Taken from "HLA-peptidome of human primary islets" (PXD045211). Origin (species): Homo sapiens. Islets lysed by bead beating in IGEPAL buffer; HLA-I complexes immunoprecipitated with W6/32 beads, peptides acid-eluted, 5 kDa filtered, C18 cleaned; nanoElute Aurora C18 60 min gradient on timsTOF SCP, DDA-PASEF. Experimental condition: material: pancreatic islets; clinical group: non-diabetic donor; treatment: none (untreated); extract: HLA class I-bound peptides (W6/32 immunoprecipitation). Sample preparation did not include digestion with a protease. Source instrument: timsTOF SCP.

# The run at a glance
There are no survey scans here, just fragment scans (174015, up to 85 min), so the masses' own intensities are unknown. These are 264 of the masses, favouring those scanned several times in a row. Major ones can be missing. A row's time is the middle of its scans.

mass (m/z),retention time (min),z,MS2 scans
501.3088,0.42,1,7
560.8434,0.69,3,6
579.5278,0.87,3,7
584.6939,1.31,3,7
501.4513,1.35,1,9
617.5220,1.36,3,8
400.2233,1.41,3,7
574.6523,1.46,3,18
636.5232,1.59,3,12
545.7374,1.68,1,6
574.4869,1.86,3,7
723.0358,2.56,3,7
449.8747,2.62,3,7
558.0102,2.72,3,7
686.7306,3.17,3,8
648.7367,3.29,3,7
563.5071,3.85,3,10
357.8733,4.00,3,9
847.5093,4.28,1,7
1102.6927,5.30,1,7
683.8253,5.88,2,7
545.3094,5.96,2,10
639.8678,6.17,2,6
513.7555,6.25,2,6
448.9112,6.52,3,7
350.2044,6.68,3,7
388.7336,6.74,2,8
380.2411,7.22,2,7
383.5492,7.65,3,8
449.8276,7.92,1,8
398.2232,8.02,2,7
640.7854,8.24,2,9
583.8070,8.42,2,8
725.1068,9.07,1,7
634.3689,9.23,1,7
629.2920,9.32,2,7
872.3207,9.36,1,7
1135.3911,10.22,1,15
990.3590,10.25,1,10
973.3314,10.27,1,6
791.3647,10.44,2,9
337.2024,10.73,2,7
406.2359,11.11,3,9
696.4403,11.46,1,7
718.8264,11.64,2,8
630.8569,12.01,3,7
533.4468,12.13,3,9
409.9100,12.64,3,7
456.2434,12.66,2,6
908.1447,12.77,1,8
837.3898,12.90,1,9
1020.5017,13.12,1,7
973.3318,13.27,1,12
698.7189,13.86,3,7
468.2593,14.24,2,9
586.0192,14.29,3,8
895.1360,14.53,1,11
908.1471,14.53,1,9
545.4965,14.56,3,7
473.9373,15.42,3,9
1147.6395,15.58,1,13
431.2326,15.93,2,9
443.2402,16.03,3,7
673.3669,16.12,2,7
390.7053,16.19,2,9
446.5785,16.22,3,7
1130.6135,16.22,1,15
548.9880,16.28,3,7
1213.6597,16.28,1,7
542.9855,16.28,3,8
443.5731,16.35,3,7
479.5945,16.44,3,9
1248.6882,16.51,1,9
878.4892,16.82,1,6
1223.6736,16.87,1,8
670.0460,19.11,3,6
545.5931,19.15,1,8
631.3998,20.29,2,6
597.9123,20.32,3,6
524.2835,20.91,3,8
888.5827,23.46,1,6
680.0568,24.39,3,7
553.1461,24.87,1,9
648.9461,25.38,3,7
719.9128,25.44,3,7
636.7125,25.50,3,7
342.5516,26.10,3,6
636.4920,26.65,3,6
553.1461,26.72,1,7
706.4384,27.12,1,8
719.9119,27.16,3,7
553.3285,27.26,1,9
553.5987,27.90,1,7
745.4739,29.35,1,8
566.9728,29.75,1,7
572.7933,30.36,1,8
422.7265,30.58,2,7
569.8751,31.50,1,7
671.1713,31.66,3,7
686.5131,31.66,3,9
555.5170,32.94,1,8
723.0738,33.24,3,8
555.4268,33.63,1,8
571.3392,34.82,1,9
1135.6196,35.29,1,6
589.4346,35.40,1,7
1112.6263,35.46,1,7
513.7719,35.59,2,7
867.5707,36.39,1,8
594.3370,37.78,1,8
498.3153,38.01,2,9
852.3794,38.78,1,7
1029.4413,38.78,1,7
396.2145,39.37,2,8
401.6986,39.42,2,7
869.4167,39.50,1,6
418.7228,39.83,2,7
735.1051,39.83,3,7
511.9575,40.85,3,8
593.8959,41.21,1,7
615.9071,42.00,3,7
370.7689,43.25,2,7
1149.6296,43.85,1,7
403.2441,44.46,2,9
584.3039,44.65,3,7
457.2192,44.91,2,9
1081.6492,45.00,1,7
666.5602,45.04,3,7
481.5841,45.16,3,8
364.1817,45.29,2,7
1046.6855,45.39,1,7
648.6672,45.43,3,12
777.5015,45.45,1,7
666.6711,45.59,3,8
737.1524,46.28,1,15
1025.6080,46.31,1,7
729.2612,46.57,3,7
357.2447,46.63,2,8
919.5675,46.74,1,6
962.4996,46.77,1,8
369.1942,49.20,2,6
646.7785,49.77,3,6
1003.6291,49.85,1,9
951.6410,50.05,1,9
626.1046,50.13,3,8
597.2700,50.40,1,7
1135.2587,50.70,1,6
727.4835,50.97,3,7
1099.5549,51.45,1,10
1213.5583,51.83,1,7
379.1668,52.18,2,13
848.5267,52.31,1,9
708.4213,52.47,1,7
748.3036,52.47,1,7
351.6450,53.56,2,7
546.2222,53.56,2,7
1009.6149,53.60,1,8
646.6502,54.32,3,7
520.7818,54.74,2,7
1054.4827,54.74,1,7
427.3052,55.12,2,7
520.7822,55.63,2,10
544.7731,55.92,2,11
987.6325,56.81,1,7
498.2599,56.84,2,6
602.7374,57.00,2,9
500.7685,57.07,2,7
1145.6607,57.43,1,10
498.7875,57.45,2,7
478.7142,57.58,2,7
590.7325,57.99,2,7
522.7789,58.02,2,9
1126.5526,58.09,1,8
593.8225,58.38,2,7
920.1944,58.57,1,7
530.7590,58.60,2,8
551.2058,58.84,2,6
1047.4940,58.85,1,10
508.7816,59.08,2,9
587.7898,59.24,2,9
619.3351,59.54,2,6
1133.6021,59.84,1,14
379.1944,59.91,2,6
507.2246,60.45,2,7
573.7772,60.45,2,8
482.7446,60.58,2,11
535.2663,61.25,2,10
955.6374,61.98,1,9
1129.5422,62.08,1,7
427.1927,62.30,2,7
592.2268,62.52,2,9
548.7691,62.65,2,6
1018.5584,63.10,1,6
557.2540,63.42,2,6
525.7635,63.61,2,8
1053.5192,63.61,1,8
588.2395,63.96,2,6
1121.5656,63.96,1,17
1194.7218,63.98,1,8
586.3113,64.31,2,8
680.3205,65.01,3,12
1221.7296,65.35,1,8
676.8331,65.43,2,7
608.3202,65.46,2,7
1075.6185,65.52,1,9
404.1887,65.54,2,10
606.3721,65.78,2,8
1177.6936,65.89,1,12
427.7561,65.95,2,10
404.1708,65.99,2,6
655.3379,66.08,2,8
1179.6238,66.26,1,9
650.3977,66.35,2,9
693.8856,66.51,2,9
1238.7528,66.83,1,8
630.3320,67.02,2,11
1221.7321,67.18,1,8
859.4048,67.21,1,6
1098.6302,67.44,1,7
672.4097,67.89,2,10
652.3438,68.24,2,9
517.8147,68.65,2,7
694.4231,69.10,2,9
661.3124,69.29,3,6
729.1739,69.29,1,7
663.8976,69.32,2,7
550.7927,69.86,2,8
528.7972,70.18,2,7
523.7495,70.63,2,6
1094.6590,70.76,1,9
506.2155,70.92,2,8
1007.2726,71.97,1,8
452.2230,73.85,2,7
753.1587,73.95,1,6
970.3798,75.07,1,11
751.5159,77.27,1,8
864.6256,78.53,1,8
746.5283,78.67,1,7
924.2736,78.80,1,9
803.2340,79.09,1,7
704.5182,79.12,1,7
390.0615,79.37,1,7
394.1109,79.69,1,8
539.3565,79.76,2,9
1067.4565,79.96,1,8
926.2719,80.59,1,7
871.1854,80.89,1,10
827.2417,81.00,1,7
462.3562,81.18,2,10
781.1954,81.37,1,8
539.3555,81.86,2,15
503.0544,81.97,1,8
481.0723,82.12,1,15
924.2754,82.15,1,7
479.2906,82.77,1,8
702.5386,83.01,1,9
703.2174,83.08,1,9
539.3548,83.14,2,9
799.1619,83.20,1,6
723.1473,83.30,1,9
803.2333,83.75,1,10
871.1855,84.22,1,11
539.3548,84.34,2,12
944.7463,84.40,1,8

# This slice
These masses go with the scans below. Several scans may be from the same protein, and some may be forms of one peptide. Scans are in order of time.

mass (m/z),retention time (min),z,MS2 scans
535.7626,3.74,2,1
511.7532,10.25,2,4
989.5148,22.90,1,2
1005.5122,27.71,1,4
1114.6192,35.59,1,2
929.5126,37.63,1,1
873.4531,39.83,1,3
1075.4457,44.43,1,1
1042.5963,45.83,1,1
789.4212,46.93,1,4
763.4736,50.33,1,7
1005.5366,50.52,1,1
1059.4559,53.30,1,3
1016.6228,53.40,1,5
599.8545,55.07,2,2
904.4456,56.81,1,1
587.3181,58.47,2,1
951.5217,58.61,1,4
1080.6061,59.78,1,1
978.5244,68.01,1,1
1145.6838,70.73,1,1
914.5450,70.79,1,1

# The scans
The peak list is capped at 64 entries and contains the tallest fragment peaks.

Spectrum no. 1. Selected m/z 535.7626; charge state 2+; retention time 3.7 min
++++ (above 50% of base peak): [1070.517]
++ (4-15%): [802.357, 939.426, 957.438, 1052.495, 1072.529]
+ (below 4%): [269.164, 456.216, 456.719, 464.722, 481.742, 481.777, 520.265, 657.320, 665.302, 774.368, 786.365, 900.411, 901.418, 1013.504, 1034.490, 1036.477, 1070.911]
Matched peaks:
- 1070.517: precursor
- 939.426: b8
- 802.357: b7
- 657.320: y5
- 520.265: y4
- 901.418: y7 13C
- 900.411: y7
- 786.365: y6
- 665.302: b6
- 1013.504: y8
- 269.164: y2
- 774.368: a7
What it could be:
  GLNEHNHHL (0.99)

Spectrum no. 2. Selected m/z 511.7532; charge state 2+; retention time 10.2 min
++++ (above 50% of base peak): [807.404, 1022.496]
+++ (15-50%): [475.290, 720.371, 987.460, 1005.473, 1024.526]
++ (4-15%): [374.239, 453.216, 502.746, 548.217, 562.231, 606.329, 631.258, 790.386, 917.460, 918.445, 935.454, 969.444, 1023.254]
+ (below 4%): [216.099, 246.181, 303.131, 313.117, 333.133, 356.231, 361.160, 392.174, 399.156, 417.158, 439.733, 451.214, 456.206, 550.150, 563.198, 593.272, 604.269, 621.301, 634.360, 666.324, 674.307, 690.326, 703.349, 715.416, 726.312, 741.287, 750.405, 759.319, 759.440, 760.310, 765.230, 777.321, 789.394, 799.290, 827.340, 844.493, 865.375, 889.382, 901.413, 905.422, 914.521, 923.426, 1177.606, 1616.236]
Matched peaks:
- 1022.496: precursor
- 807.404: y7
- 720.371: y6
- 475.290: y4
- 502.746: precursor-18^2
- 790.386: y7-17
- 606.329: y5
- 548.217: b5
- 935.454: y8
- 631.258: b6-18
- 917.460: y8-18
- 918.445: y8-17
- 374.239: y3
- 453.216: b8^2
- 777.321: b7
- 246.181: y2
- 760.310: b7-17
- 789.394: y7-18
- 356.231: y3-18
- 905.422: b8
- 303.131: b3
- 759.319: b7-18
- 399.156: b4-18
- 361.160: int. MTQ
- 703.349: y6-17
- 216.099: b2
What it could be:
  SQSNMTQKV (0.99)

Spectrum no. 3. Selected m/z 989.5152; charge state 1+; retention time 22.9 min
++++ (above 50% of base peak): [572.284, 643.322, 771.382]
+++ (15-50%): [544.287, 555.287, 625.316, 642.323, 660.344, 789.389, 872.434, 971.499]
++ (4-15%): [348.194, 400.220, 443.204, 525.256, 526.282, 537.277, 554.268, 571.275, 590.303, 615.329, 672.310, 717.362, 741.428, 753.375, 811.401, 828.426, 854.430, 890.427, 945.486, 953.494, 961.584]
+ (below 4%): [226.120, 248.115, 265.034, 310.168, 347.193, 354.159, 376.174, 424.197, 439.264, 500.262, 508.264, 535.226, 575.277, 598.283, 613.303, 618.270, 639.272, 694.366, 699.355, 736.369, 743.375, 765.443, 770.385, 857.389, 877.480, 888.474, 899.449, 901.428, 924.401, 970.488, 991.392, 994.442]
Matched peaks:
- 643.322: b6
- 771.382: b7
- 572.284: b5
- 555.287: y5
- 872.434: b8
- 544.287: a5
- 789.389: y7
- 971.499: precursor-18
- 625.316: b6-18
- 642.323: y6
- 554.268: b5-18
- 753.375: b7-18
- 615.329: a6
- 443.204: int. FSHA
- 854.430: b8-18
- 348.194: b3
- 537.277: y5-18
- 400.220: y4-18
- 424.197: int. SHAQ
- 888.474: y8
- 347.193: y3
What it could be:
  TVFSHAQTV (0.99)

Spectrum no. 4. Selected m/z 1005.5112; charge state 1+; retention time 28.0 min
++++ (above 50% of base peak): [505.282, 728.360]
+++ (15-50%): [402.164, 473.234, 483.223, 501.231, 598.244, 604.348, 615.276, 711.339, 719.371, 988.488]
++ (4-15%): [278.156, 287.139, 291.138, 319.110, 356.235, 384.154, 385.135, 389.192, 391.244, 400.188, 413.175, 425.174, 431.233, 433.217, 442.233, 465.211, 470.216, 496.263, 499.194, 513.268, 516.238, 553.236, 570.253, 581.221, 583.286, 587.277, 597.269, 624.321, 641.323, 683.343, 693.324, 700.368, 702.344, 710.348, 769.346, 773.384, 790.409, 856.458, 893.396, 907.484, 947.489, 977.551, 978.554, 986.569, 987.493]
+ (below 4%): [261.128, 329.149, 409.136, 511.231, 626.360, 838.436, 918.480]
Matched peaks:
- 728.360: b7
- 505.282: y4
- 615.276: b6
- 988.488: precursor-17
- 501.231: b5
- 598.244: b6-17
- 711.339: b7-17
- 604.348: y5
- 719.371: y6
- 402.164: b4
- 483.223: b5-18
- 473.234: a5
- 987.493: precursor-18
- 790.409: y7
- 400.188: int. ADVN
- 702.344: y6-17
- 700.368: a7
- 356.235: int. NLK
- 587.277: a6
- 278.156: y2
- 385.135: b4-17
- 856.458: b8
- 442.233: int. DVNL
- 287.139: b3
- 391.244: y3
- 597.269: b6-18
- 773.384: y7-17
- 384.154: b4-18
- 710.348: b7-18
- 329.149: int. DVN
- 918.480: y8
- 838.436: b8-18
What it could be:
  SQADVNLKM (0.99)

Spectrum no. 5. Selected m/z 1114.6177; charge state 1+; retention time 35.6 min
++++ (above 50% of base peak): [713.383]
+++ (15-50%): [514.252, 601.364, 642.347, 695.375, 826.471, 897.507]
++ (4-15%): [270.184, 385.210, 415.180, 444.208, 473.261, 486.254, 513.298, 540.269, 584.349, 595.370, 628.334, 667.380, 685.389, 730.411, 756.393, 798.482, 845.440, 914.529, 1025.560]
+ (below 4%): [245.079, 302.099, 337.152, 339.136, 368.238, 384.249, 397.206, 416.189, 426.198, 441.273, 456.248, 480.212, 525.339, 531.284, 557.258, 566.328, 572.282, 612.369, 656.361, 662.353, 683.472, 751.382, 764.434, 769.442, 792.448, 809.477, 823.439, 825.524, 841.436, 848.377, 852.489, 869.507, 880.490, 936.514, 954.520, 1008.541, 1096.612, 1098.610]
Matched peaks:
- 713.383: b7
- 826.471: b8
- 897.507: b9
- 695.375: b7-18
- 514.252: b5
- 642.347: b6
- 601.364: y6
- 730.411: y7
- 1025.560: b10
- 685.389: a7
- 798.482: a8
- 385.210: b4
- 486.254: a5
- 444.208: int. DEKA
- 270.184: b3
- 584.349: y6-17
- 845.440: y8
- 1008.541: b10-17
- 1096.612: precursor-18
- 880.490: b9-17
- 869.507: a9
- 245.079: int. DE
- 456.248: y5-17
What it could be:
  GLVDEKALAQA (0.99)

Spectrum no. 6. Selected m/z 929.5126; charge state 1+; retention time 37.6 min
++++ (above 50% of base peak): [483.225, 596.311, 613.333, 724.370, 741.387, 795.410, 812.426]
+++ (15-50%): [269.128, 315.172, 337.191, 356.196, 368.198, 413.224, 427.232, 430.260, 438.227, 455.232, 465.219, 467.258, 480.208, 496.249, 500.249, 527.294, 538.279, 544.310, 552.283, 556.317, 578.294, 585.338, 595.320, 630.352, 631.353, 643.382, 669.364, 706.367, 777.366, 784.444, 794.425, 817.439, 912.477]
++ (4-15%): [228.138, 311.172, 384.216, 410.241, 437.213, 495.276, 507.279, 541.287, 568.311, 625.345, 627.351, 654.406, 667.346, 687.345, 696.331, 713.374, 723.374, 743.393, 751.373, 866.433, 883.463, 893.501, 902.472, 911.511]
Matched peaks:
- 613.333: b6
- 483.225: b5-17
- 795.410: b8-17
- 596.311: b6-17
- 741.387: b7
- 812.426: b8
- 724.370: b7-17
- 912.477: precursor-17
- 368.198: b4-18
- 500.249: b5
- 585.338: a6
- 595.320: b6-18
- 643.382: y6
- 356.196: int. NLQ
- 427.232: int. NLQA
- 784.444: a8
- 544.310: y5
- 430.260: y4
- 527.294: y5-17
- 315.172: int. TVN
- 794.425: b8-18
- 911.511: precursor-18
- 723.374: b7-18
- 228.138: int. NL
What it could be:
  GQTVNLQAV (0.99)

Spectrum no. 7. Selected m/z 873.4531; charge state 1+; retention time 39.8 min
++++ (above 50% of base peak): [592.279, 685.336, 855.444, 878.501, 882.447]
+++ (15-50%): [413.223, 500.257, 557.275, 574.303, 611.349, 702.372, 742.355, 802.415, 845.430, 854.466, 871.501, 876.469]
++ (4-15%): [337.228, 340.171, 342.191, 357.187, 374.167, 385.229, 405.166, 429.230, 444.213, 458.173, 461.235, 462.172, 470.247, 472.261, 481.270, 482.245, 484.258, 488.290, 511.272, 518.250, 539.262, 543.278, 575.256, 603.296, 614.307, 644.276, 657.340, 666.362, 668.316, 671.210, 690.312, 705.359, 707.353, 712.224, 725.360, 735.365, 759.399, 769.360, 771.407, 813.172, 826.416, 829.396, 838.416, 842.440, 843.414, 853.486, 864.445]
Matched peaks:
- 685.336: b7
- 855.444: precursor-18
- 592.279: y6
- 742.355: b8
- 802.415: y8
- 500.257: b5
- 557.275: b6
- 413.223: b4
- 614.307: int. PIMSGQ
- 482.245: b5-18
- 657.340: a7
- 472.261: a5
- 575.256: y6-17
- 461.235: y5
- 444.213: y5-17
- 342.191: int. PIM
- 539.262: b6-18
- 705.359: y7
- 668.316: b7-17
- 385.229: a4
What it could be:
  APIMSGQGL (0.99)

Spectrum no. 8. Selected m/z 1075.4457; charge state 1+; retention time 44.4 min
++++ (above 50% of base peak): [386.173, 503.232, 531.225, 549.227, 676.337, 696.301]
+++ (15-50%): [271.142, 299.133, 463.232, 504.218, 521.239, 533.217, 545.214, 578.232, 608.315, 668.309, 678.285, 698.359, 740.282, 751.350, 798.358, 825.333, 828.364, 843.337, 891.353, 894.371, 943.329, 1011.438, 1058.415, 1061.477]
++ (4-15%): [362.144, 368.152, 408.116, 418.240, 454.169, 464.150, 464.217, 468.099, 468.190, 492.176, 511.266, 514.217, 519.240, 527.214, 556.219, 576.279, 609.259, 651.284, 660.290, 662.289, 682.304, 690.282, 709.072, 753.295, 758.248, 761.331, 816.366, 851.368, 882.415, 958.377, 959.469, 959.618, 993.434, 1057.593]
Matched peaks:
- 696.301: b6
- 386.173: b4
- 549.227: b5
- 531.225: b5-18
- 521.239: a5
- 1058.415: precursor-17
- 678.285: b6-18
- 1011.438: precursor-64
- 843.337: b7
- 668.309: a6
- 825.333: b7-18
- 894.371: b8-64
- 545.214: int. SYFM[+15.9949]
- 271.142: a3
- 299.133: b3
- 891.353: y7
- 690.282: y5
- 958.377: b8
- 362.144: y3-18
- 527.214: y4
- 609.259: int. PNSYF
- 368.152: b4-18
What it could be:
  SPNSYFM[+15.9949]DV (0.99)

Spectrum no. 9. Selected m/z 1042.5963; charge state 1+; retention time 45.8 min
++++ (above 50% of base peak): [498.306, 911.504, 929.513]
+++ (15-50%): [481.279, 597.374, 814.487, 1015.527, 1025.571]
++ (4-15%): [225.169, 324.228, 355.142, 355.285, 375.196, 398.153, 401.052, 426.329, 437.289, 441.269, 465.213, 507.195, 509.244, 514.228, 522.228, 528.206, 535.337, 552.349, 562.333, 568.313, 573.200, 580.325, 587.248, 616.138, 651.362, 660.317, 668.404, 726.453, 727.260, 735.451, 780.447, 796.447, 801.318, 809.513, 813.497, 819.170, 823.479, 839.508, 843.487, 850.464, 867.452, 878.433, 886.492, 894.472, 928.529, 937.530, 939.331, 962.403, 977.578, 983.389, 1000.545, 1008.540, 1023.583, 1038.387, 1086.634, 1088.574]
Matched peaks:
- 498.306: b4
- 911.504: b8
- 481.279: b4-17
- 1025.571: precursor-17
- 597.374: b5
- 580.325: b5-17
- 651.362: b6-17
- 894.472: b8-17
- 886.492: y8
- 796.447: b7
- 355.285: a3
- 375.196: y3
- 668.404: b6
- 660.317: y6
- 441.269: int. ILDV
What it could be:
  RILDVAQDL (0.99)

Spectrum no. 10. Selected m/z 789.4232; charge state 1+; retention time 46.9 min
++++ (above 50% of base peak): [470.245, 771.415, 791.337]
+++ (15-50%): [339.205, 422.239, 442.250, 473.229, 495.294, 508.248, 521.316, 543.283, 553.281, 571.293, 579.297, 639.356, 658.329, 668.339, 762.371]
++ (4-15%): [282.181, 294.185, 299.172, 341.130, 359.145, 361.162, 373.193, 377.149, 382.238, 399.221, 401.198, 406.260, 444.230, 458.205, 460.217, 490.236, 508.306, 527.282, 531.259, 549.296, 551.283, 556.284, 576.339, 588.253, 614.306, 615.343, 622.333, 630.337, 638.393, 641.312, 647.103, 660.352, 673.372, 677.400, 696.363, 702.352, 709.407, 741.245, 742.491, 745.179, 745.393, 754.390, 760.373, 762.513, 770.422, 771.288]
Matched peaks:
- 771.415: precursor-18
- 470.245: b5
- 553.281: b6-18
- 571.293: b6
- 658.329: b7
- 442.250: a5
- 508.248: y5
- 339.205: b4
- 282.181: b3
- 630.337: a7
- 373.193: int. LAGM
- 490.236: y5-18
- 377.149: int. GMTS
- 361.162: int. AGMT
What it could be:
  PLAGMTSL (0.99)

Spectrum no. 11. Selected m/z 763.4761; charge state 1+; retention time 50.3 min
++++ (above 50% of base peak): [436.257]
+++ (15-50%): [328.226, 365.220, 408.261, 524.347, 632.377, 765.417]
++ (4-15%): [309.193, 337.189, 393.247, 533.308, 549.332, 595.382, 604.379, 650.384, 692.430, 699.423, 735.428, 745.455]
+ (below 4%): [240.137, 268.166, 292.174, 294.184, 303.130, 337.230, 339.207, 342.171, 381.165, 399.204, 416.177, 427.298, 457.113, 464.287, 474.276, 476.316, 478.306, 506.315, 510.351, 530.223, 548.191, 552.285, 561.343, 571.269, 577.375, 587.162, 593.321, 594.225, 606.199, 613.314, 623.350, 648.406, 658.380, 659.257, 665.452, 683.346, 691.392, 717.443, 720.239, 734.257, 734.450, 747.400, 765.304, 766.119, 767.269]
Matched peaks:
- 436.257: b5
- 632.377: b7
- 328.226: y3
- 524.347: y5
- 408.261: a5
- 365.220: int. PAPV
- 337.189: b4
- 595.382: y6
- 533.308: b6
- 745.455: precursor-18
- 604.379: a7
- 309.193: a4
- 692.430: y7
- 393.247: int. PVPV
- 240.137: b3
- 427.298: y4
- 268.166: int. APV
- 561.343: int. PAPVPV
- 294.184: int. PVP
What it could be:
  APAPVPVL (0.99)

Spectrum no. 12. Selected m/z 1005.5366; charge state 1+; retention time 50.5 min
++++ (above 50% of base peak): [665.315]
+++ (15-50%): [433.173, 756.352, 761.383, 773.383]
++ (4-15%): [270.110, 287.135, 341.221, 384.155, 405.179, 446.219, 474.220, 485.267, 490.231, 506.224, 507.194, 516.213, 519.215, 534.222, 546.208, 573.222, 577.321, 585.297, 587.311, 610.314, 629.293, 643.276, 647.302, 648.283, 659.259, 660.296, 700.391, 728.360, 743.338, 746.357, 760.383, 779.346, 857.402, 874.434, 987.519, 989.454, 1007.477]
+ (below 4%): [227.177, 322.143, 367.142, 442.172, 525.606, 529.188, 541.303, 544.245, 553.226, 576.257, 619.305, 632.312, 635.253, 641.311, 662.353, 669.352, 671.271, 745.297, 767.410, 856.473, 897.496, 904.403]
Matched peaks:
- 665.315: y6
- 433.173: int. PDGY
- 773.383: b7
- 756.352: b7-17
- 779.346: y7
- 874.434: b8
- 534.222: int. PDGYT
- 987.519: precursor-18
- 857.402: b8-17
- 384.155: int. NPDG
- 341.221: b3
- 270.110: int. PDG
- 610.314: b6
- 647.302: y6-18
- 227.177: b2
- 322.143: int. GYT
What it could be:
  ILNPDGYTL (0.99)

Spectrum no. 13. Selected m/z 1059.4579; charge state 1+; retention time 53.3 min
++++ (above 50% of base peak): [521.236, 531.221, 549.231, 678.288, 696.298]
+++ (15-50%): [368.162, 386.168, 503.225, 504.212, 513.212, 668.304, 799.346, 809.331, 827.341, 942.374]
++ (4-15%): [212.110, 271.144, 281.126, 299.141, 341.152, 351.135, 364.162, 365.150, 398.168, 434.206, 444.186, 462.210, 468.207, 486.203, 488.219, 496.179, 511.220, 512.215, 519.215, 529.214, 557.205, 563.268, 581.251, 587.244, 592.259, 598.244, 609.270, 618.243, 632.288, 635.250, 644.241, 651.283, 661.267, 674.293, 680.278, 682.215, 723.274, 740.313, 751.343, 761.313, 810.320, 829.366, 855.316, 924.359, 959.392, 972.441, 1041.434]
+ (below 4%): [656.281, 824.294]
Compared with scan 8, this peptide measures about 15.99 Da lighter. The peaks in common include that scan's b3, b4, b5 and b6. Shifted by that mass: that scan's b7 to 827.341, b8 to 942.374, y4 to 511.220, y5 to 674.293.
Matched peaks:
- 531.221: b5-18
- 696.298: b6
- 549.231: b5
- 678.288: b6-18
- 521.236: a5
- 668.304: a6
- 942.374: b8
- 827.341: b7
- 368.162: b4-18
- 386.168: b4
- 809.331: b7-18
- 799.346: a7
- 364.162: y3
- 398.168: int. SYF
- 924.359: b8-18
- 511.220: y4
- 1041.434: precursor-18
- 299.141: b3
- 557.205: int. YFMD
- 609.270: int. PNSYF
- 365.150: int. NSY
- 761.313: y6
- 740.313: int. PNSYFM
- 810.320: b7-17
- 972.441: y8
- 529.214: int. SYFM
- 512.215: int. NSYF
- 271.144: a3
- 674.293: y5
- 656.281: y5-18
What it could be:
  SPNSYFMDV (0.99)

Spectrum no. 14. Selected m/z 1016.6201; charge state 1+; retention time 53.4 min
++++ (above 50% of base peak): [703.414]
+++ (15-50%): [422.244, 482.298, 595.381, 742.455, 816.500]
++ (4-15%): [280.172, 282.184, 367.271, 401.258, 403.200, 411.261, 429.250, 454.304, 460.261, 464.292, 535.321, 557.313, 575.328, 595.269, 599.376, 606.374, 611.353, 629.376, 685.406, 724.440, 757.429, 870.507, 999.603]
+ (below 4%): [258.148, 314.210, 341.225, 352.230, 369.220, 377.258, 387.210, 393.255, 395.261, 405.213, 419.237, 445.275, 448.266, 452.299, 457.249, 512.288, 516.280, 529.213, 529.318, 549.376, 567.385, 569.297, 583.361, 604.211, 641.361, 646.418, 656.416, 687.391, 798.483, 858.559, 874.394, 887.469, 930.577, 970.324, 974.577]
Matched peaks:
- 703.414: y6
- 482.298: b5
- 422.244: y3
- 595.381: b6
- 742.455: b7
- 816.500: y7
- 282.184: int. LPA
- 429.250: int. PAIF
- 557.313: int. PAIFQ
- 535.321: y4
- 464.292: b5-18
- 870.507: b8
- 460.261: int. AIFQ
- 606.374: y5
- 999.603: precursor-17
- 411.261: b4
- 454.304: a5
- 724.440: b7-18
- 393.255: b4-18
- 314.210: b3
- 395.261: int. ILPA
- 567.385: a6
What it could be:
  SILPAIFQK (0.99)

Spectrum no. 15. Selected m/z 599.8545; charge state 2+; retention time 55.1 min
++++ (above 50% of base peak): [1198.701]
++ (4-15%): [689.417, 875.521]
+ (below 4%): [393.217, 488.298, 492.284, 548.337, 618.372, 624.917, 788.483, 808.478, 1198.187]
Matched peaks:
- 1198.701: precursor
- 689.417: y6
- 875.521: y8
- 788.483: y7
- 618.372: y5
- 393.217: b4-18
- 492.284: b5-18
- 808.478: b8
What it could be:
  [-17.0265]-QIVSVAARMLK (0.90)

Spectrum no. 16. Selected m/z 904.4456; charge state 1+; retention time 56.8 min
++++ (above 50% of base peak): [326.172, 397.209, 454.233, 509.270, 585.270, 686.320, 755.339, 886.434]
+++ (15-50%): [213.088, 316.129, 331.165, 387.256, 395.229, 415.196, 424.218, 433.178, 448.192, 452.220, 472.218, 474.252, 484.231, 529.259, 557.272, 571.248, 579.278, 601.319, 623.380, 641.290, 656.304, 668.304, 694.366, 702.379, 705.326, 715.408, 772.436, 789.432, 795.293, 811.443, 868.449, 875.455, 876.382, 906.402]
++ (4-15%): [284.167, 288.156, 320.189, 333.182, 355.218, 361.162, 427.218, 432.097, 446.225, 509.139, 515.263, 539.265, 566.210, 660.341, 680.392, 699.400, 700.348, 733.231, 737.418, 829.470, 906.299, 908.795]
Compared with scan 10, the neutral mass is about 115.02 Da heavier. Shifted by that mass: scan 10's b3 to 397.209 (b4 here), b4 to 454.233 (b5 here), b5 to 585.270 (b6 here), b6 to 686.320 (b7 here).
Matched peaks:
- 686.320: b7
- 397.209: b4
- 454.233: b5
- 886.434: precursor-18
- 326.172: b3
- 755.339: b8-18
- 585.270: b6
- 668.304: b7-18
- 557.272: a6
- 213.088: b2
- 789.432: y8
- 579.278: y6
- 320.189: y3
What it could be:
  DPLAGMTSL (0.99)

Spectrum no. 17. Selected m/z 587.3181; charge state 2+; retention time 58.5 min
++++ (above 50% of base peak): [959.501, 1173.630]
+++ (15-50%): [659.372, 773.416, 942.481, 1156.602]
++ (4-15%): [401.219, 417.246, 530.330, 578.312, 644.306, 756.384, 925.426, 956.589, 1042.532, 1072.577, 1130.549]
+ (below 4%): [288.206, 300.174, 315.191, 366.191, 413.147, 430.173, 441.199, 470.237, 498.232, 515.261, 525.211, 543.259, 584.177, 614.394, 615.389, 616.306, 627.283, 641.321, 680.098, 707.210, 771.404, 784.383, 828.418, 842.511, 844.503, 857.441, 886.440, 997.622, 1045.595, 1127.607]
Matched peaks:
- 959.501: y7
- 1173.630: precursor
- 773.416: y6
- 659.372: y5
- 530.330: y4
- 1042.532: b8
- 417.246: y3
- 578.312: precursor-18^2
- 401.219: b3
- 1072.577: y8
- 644.306: b5
- 756.384: y6-17
- 430.173: int. WNE
- 515.261: b4
- 498.232: b4-17
- 288.206: y2
- 627.283: b5-17
- 886.440: b7
- 543.259: int. LWNE
- 300.174: int. LW
- 616.306: a5
What it could be:
  TLWNEIERL (0.99)

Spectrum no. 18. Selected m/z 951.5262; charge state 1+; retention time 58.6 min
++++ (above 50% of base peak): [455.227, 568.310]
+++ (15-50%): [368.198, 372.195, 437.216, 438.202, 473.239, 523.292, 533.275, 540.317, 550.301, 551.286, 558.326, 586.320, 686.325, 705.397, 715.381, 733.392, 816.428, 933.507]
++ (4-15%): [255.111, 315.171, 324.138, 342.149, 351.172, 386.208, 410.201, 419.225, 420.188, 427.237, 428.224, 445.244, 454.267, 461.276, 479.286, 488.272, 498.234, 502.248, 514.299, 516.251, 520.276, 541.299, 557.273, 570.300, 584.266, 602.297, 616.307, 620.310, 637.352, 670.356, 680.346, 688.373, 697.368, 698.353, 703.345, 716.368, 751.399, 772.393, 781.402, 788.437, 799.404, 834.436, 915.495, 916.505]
Matched peaks:
- 568.310: b6-18
- 455.227: b5-18
- 586.320: b6
- 473.239: b5
- 715.381: b7-18
- 558.326: a6
- 816.428: b8-18
- 933.507: precursor-18
- 705.397: a7
- 733.392: b7
- 372.195: b4
- 751.399: y7
- 834.436: b8
- 716.368: b7-17
- 386.208: int. LNGT
- 445.244: a5
- 461.276: y4-18
- 419.225: int. GTIF
- 315.171: b3
- 479.286: y4
- 637.352: y6
What it could be:
  SLNGTIFTV (0.99)

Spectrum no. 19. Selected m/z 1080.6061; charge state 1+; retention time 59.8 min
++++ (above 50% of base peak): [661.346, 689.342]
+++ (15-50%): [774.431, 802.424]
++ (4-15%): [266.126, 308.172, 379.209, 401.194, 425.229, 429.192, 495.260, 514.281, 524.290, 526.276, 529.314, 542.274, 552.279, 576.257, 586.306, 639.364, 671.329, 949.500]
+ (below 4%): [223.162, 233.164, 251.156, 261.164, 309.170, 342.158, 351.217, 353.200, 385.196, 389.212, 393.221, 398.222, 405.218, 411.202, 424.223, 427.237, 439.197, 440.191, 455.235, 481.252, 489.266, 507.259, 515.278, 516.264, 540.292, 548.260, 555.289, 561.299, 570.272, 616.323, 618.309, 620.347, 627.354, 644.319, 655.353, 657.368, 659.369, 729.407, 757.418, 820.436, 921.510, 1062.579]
Matched peaks:
- 661.346: a6
- 689.342: b6
- 802.424: b7
- 774.431: a7
- 529.314: y4
- 429.192: int. YAGH
- 379.209: int. AGHI
- 266.126: int. AGH
- 949.500: b8
- 552.279: b5
- 524.290: a5
- 495.260: b4
- 308.172: int. GHI
- 671.329: b6-18
- 424.223: b3
- 233.164: a2
- 455.235: int. GHIF
- 820.436: y7
- 657.368: y6
- 921.510: a8
- 398.222: int. HIF
- 309.170: int. GHI 13C
- 1062.579: precursor-18
- 261.164: y2-18
- 405.218: int. LYAG
What it could be:
  FLYAGHIFL (0.99)

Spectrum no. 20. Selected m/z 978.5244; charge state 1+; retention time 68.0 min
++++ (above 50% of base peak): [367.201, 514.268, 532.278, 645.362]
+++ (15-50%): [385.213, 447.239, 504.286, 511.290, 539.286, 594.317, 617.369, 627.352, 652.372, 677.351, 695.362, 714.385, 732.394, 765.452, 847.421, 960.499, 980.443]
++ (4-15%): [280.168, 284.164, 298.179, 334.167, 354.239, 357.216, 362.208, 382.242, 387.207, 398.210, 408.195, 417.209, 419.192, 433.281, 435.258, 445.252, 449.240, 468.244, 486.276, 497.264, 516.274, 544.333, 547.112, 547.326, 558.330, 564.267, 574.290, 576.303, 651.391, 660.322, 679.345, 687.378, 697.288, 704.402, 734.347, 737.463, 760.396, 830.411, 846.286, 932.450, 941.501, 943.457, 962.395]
Matched peaks:
- 645.362: b6
- 514.268: b5-18
- 367.201: b4-18
- 532.278: b5
- 847.421: b8
- 385.213: b4
- 627.352: b6-18
- 714.385: b7-18
- 617.369: a6
- 960.499: precursor-18
- 695.362: y6
- 594.317: y5
- 732.394: b7
- 677.351: y6-18
- 504.286: a5
- 447.239: y4
- 280.168: int. PVT-18
- 362.208: int. TFL
- 449.240: int. TFLS
- 558.330: int. PVTFL
- 445.252: int. PVTF
- 357.216: a4
- 704.402: a7
- 334.167: y3
- 298.179: int. PVT
- 284.164: b3
- 576.303: y5-18
What it could be:
  SPVTFLSDL (0.99)

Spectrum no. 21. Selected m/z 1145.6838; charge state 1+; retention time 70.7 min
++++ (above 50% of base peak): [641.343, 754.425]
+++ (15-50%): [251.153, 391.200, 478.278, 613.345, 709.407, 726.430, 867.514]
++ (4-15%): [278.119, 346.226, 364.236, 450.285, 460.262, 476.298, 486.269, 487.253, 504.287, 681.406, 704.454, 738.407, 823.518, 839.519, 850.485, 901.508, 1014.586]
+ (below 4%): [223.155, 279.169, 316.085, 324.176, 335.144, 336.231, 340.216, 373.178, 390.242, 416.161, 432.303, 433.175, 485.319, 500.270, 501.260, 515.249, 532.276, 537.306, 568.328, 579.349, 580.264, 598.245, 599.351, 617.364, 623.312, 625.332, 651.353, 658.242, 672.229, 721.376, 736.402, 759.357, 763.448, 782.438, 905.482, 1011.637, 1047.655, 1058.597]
Matched peaks:
- 641.343: b5
- 754.425: b6
- 613.345: a5
- 478.278: b4
- 867.514: b7
- 391.200: int. INY
- 726.430: a6
- 251.153: b2
- 364.236: b3
- 504.287: int. LINY
- 1014.586: b8
- 839.519: a7
- 850.485: b7-17
- 450.285: a4
- 460.262: b4-18
- 278.119: int. NY
- 782.438: y6
- 223.155: a2
- 537.306: int. YIIF
- 390.242: int. YII
- 736.402: b6-18
- 279.169: y2
What it could be:
  HLINYIIFL (0.99)

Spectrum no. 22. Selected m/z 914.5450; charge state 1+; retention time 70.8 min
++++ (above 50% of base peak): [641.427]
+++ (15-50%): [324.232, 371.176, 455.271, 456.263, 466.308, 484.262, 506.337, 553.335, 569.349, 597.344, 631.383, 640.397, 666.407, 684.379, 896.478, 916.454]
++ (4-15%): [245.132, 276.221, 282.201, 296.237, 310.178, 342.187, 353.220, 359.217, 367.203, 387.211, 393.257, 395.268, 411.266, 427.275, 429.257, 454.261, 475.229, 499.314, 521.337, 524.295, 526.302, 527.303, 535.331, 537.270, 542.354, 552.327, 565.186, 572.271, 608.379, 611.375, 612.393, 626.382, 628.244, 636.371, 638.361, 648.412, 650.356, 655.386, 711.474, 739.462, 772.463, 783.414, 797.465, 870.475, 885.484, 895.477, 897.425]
Matched peaks:
- 641.427: y6
- 597.344: b6
- 456.263: a5
- 484.262: b5
- 684.379: b7
- 324.232: int. PLI
- 371.176: b4
- 569.349: a6
- 455.271: int. MPLI
- 411.266: int. PLIS
- 342.187: int. MPL
- 772.463: y7
- 797.465: b8
What it could be:
  AAMPLISLV (0.99)

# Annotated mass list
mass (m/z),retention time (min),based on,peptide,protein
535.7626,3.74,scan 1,GLNEHNHHL,CTBP1
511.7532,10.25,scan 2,SQSNMTQKV,CNOT1
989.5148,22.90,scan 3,TVFSHAQTV,RPS27 (or a close relative)
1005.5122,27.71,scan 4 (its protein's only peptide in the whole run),SQADVNLKM,ROGDI (rests on one peptide)
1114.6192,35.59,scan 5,GLVDEKALAQA,CTBP1 (or a close relative)
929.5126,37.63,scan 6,GQTVNLQAV,POLR1A
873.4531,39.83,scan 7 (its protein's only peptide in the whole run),APIMSGQGL,SLC29A1 (rests on one peptide)
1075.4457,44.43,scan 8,SPNSYFM[+15.9949]DV,RPS27 (or a close relative)
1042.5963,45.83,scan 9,RILDVAQDL,CNOT1
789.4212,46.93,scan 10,PLAGMTSL,CNOT1
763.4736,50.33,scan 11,APAPVPVL,RELA
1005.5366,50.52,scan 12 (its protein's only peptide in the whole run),ILNPDGYTL,PARP2 (rests on one peptide)
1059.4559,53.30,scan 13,SPNSYFMDV,RPS27 (or a close relative)
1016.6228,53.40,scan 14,SILPAIFQK,TMEM41B
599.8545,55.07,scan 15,[-17.0265]-QIVSVAARMLK,ISOC2
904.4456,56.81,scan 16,DPLAGMTSL,CNOT1
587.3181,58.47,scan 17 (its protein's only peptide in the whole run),TLWNEIERL,STK16 (rests on one peptide)
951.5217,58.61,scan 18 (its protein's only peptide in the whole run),SLNGTIFTV,BRPF3 (rests on one peptide)
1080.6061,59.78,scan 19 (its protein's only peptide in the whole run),FLYAGHIFL,DCAF15 (rests on one peptide)
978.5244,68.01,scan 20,SPVTFLSDL,CNOT1
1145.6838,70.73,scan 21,HLINYIIFL,TMEM41B
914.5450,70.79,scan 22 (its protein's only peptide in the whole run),AAMPLISLV,ABCD3 (rests on one peptide)

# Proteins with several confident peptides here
- Scans 1 and 5: 2 peptides of C-terminal-binding protein 1 (CTBP1, Q13363). These scans cover residues 238-246 and 268-278 of its 440 residues. 1 of the peptides could also come from a close relative.
- Scans 2, 9, 10, 16 and 20: 5 peptides of CCR4-NOT transcription complex subunit 1 (CNOT1, A5YKK6). These scans cover residues 559-567, 712-720, 1107-1115 and 2188-2196 of its 2376 residues.
- Scans 3, 8 and 13: 2 peptides of Small ribosomal subunit protein eS27 (RPS27, P42677). These scans cover residues 27-35 and 45-53 of its 84 residues. Each could also come from a close relative.
- Scans 14 and 21: 2 peptides of Transmembrane protein 41B (TMEM41B, Q5BJD5). These scans cover residues 196-204 and 276-284 of its 291 residues.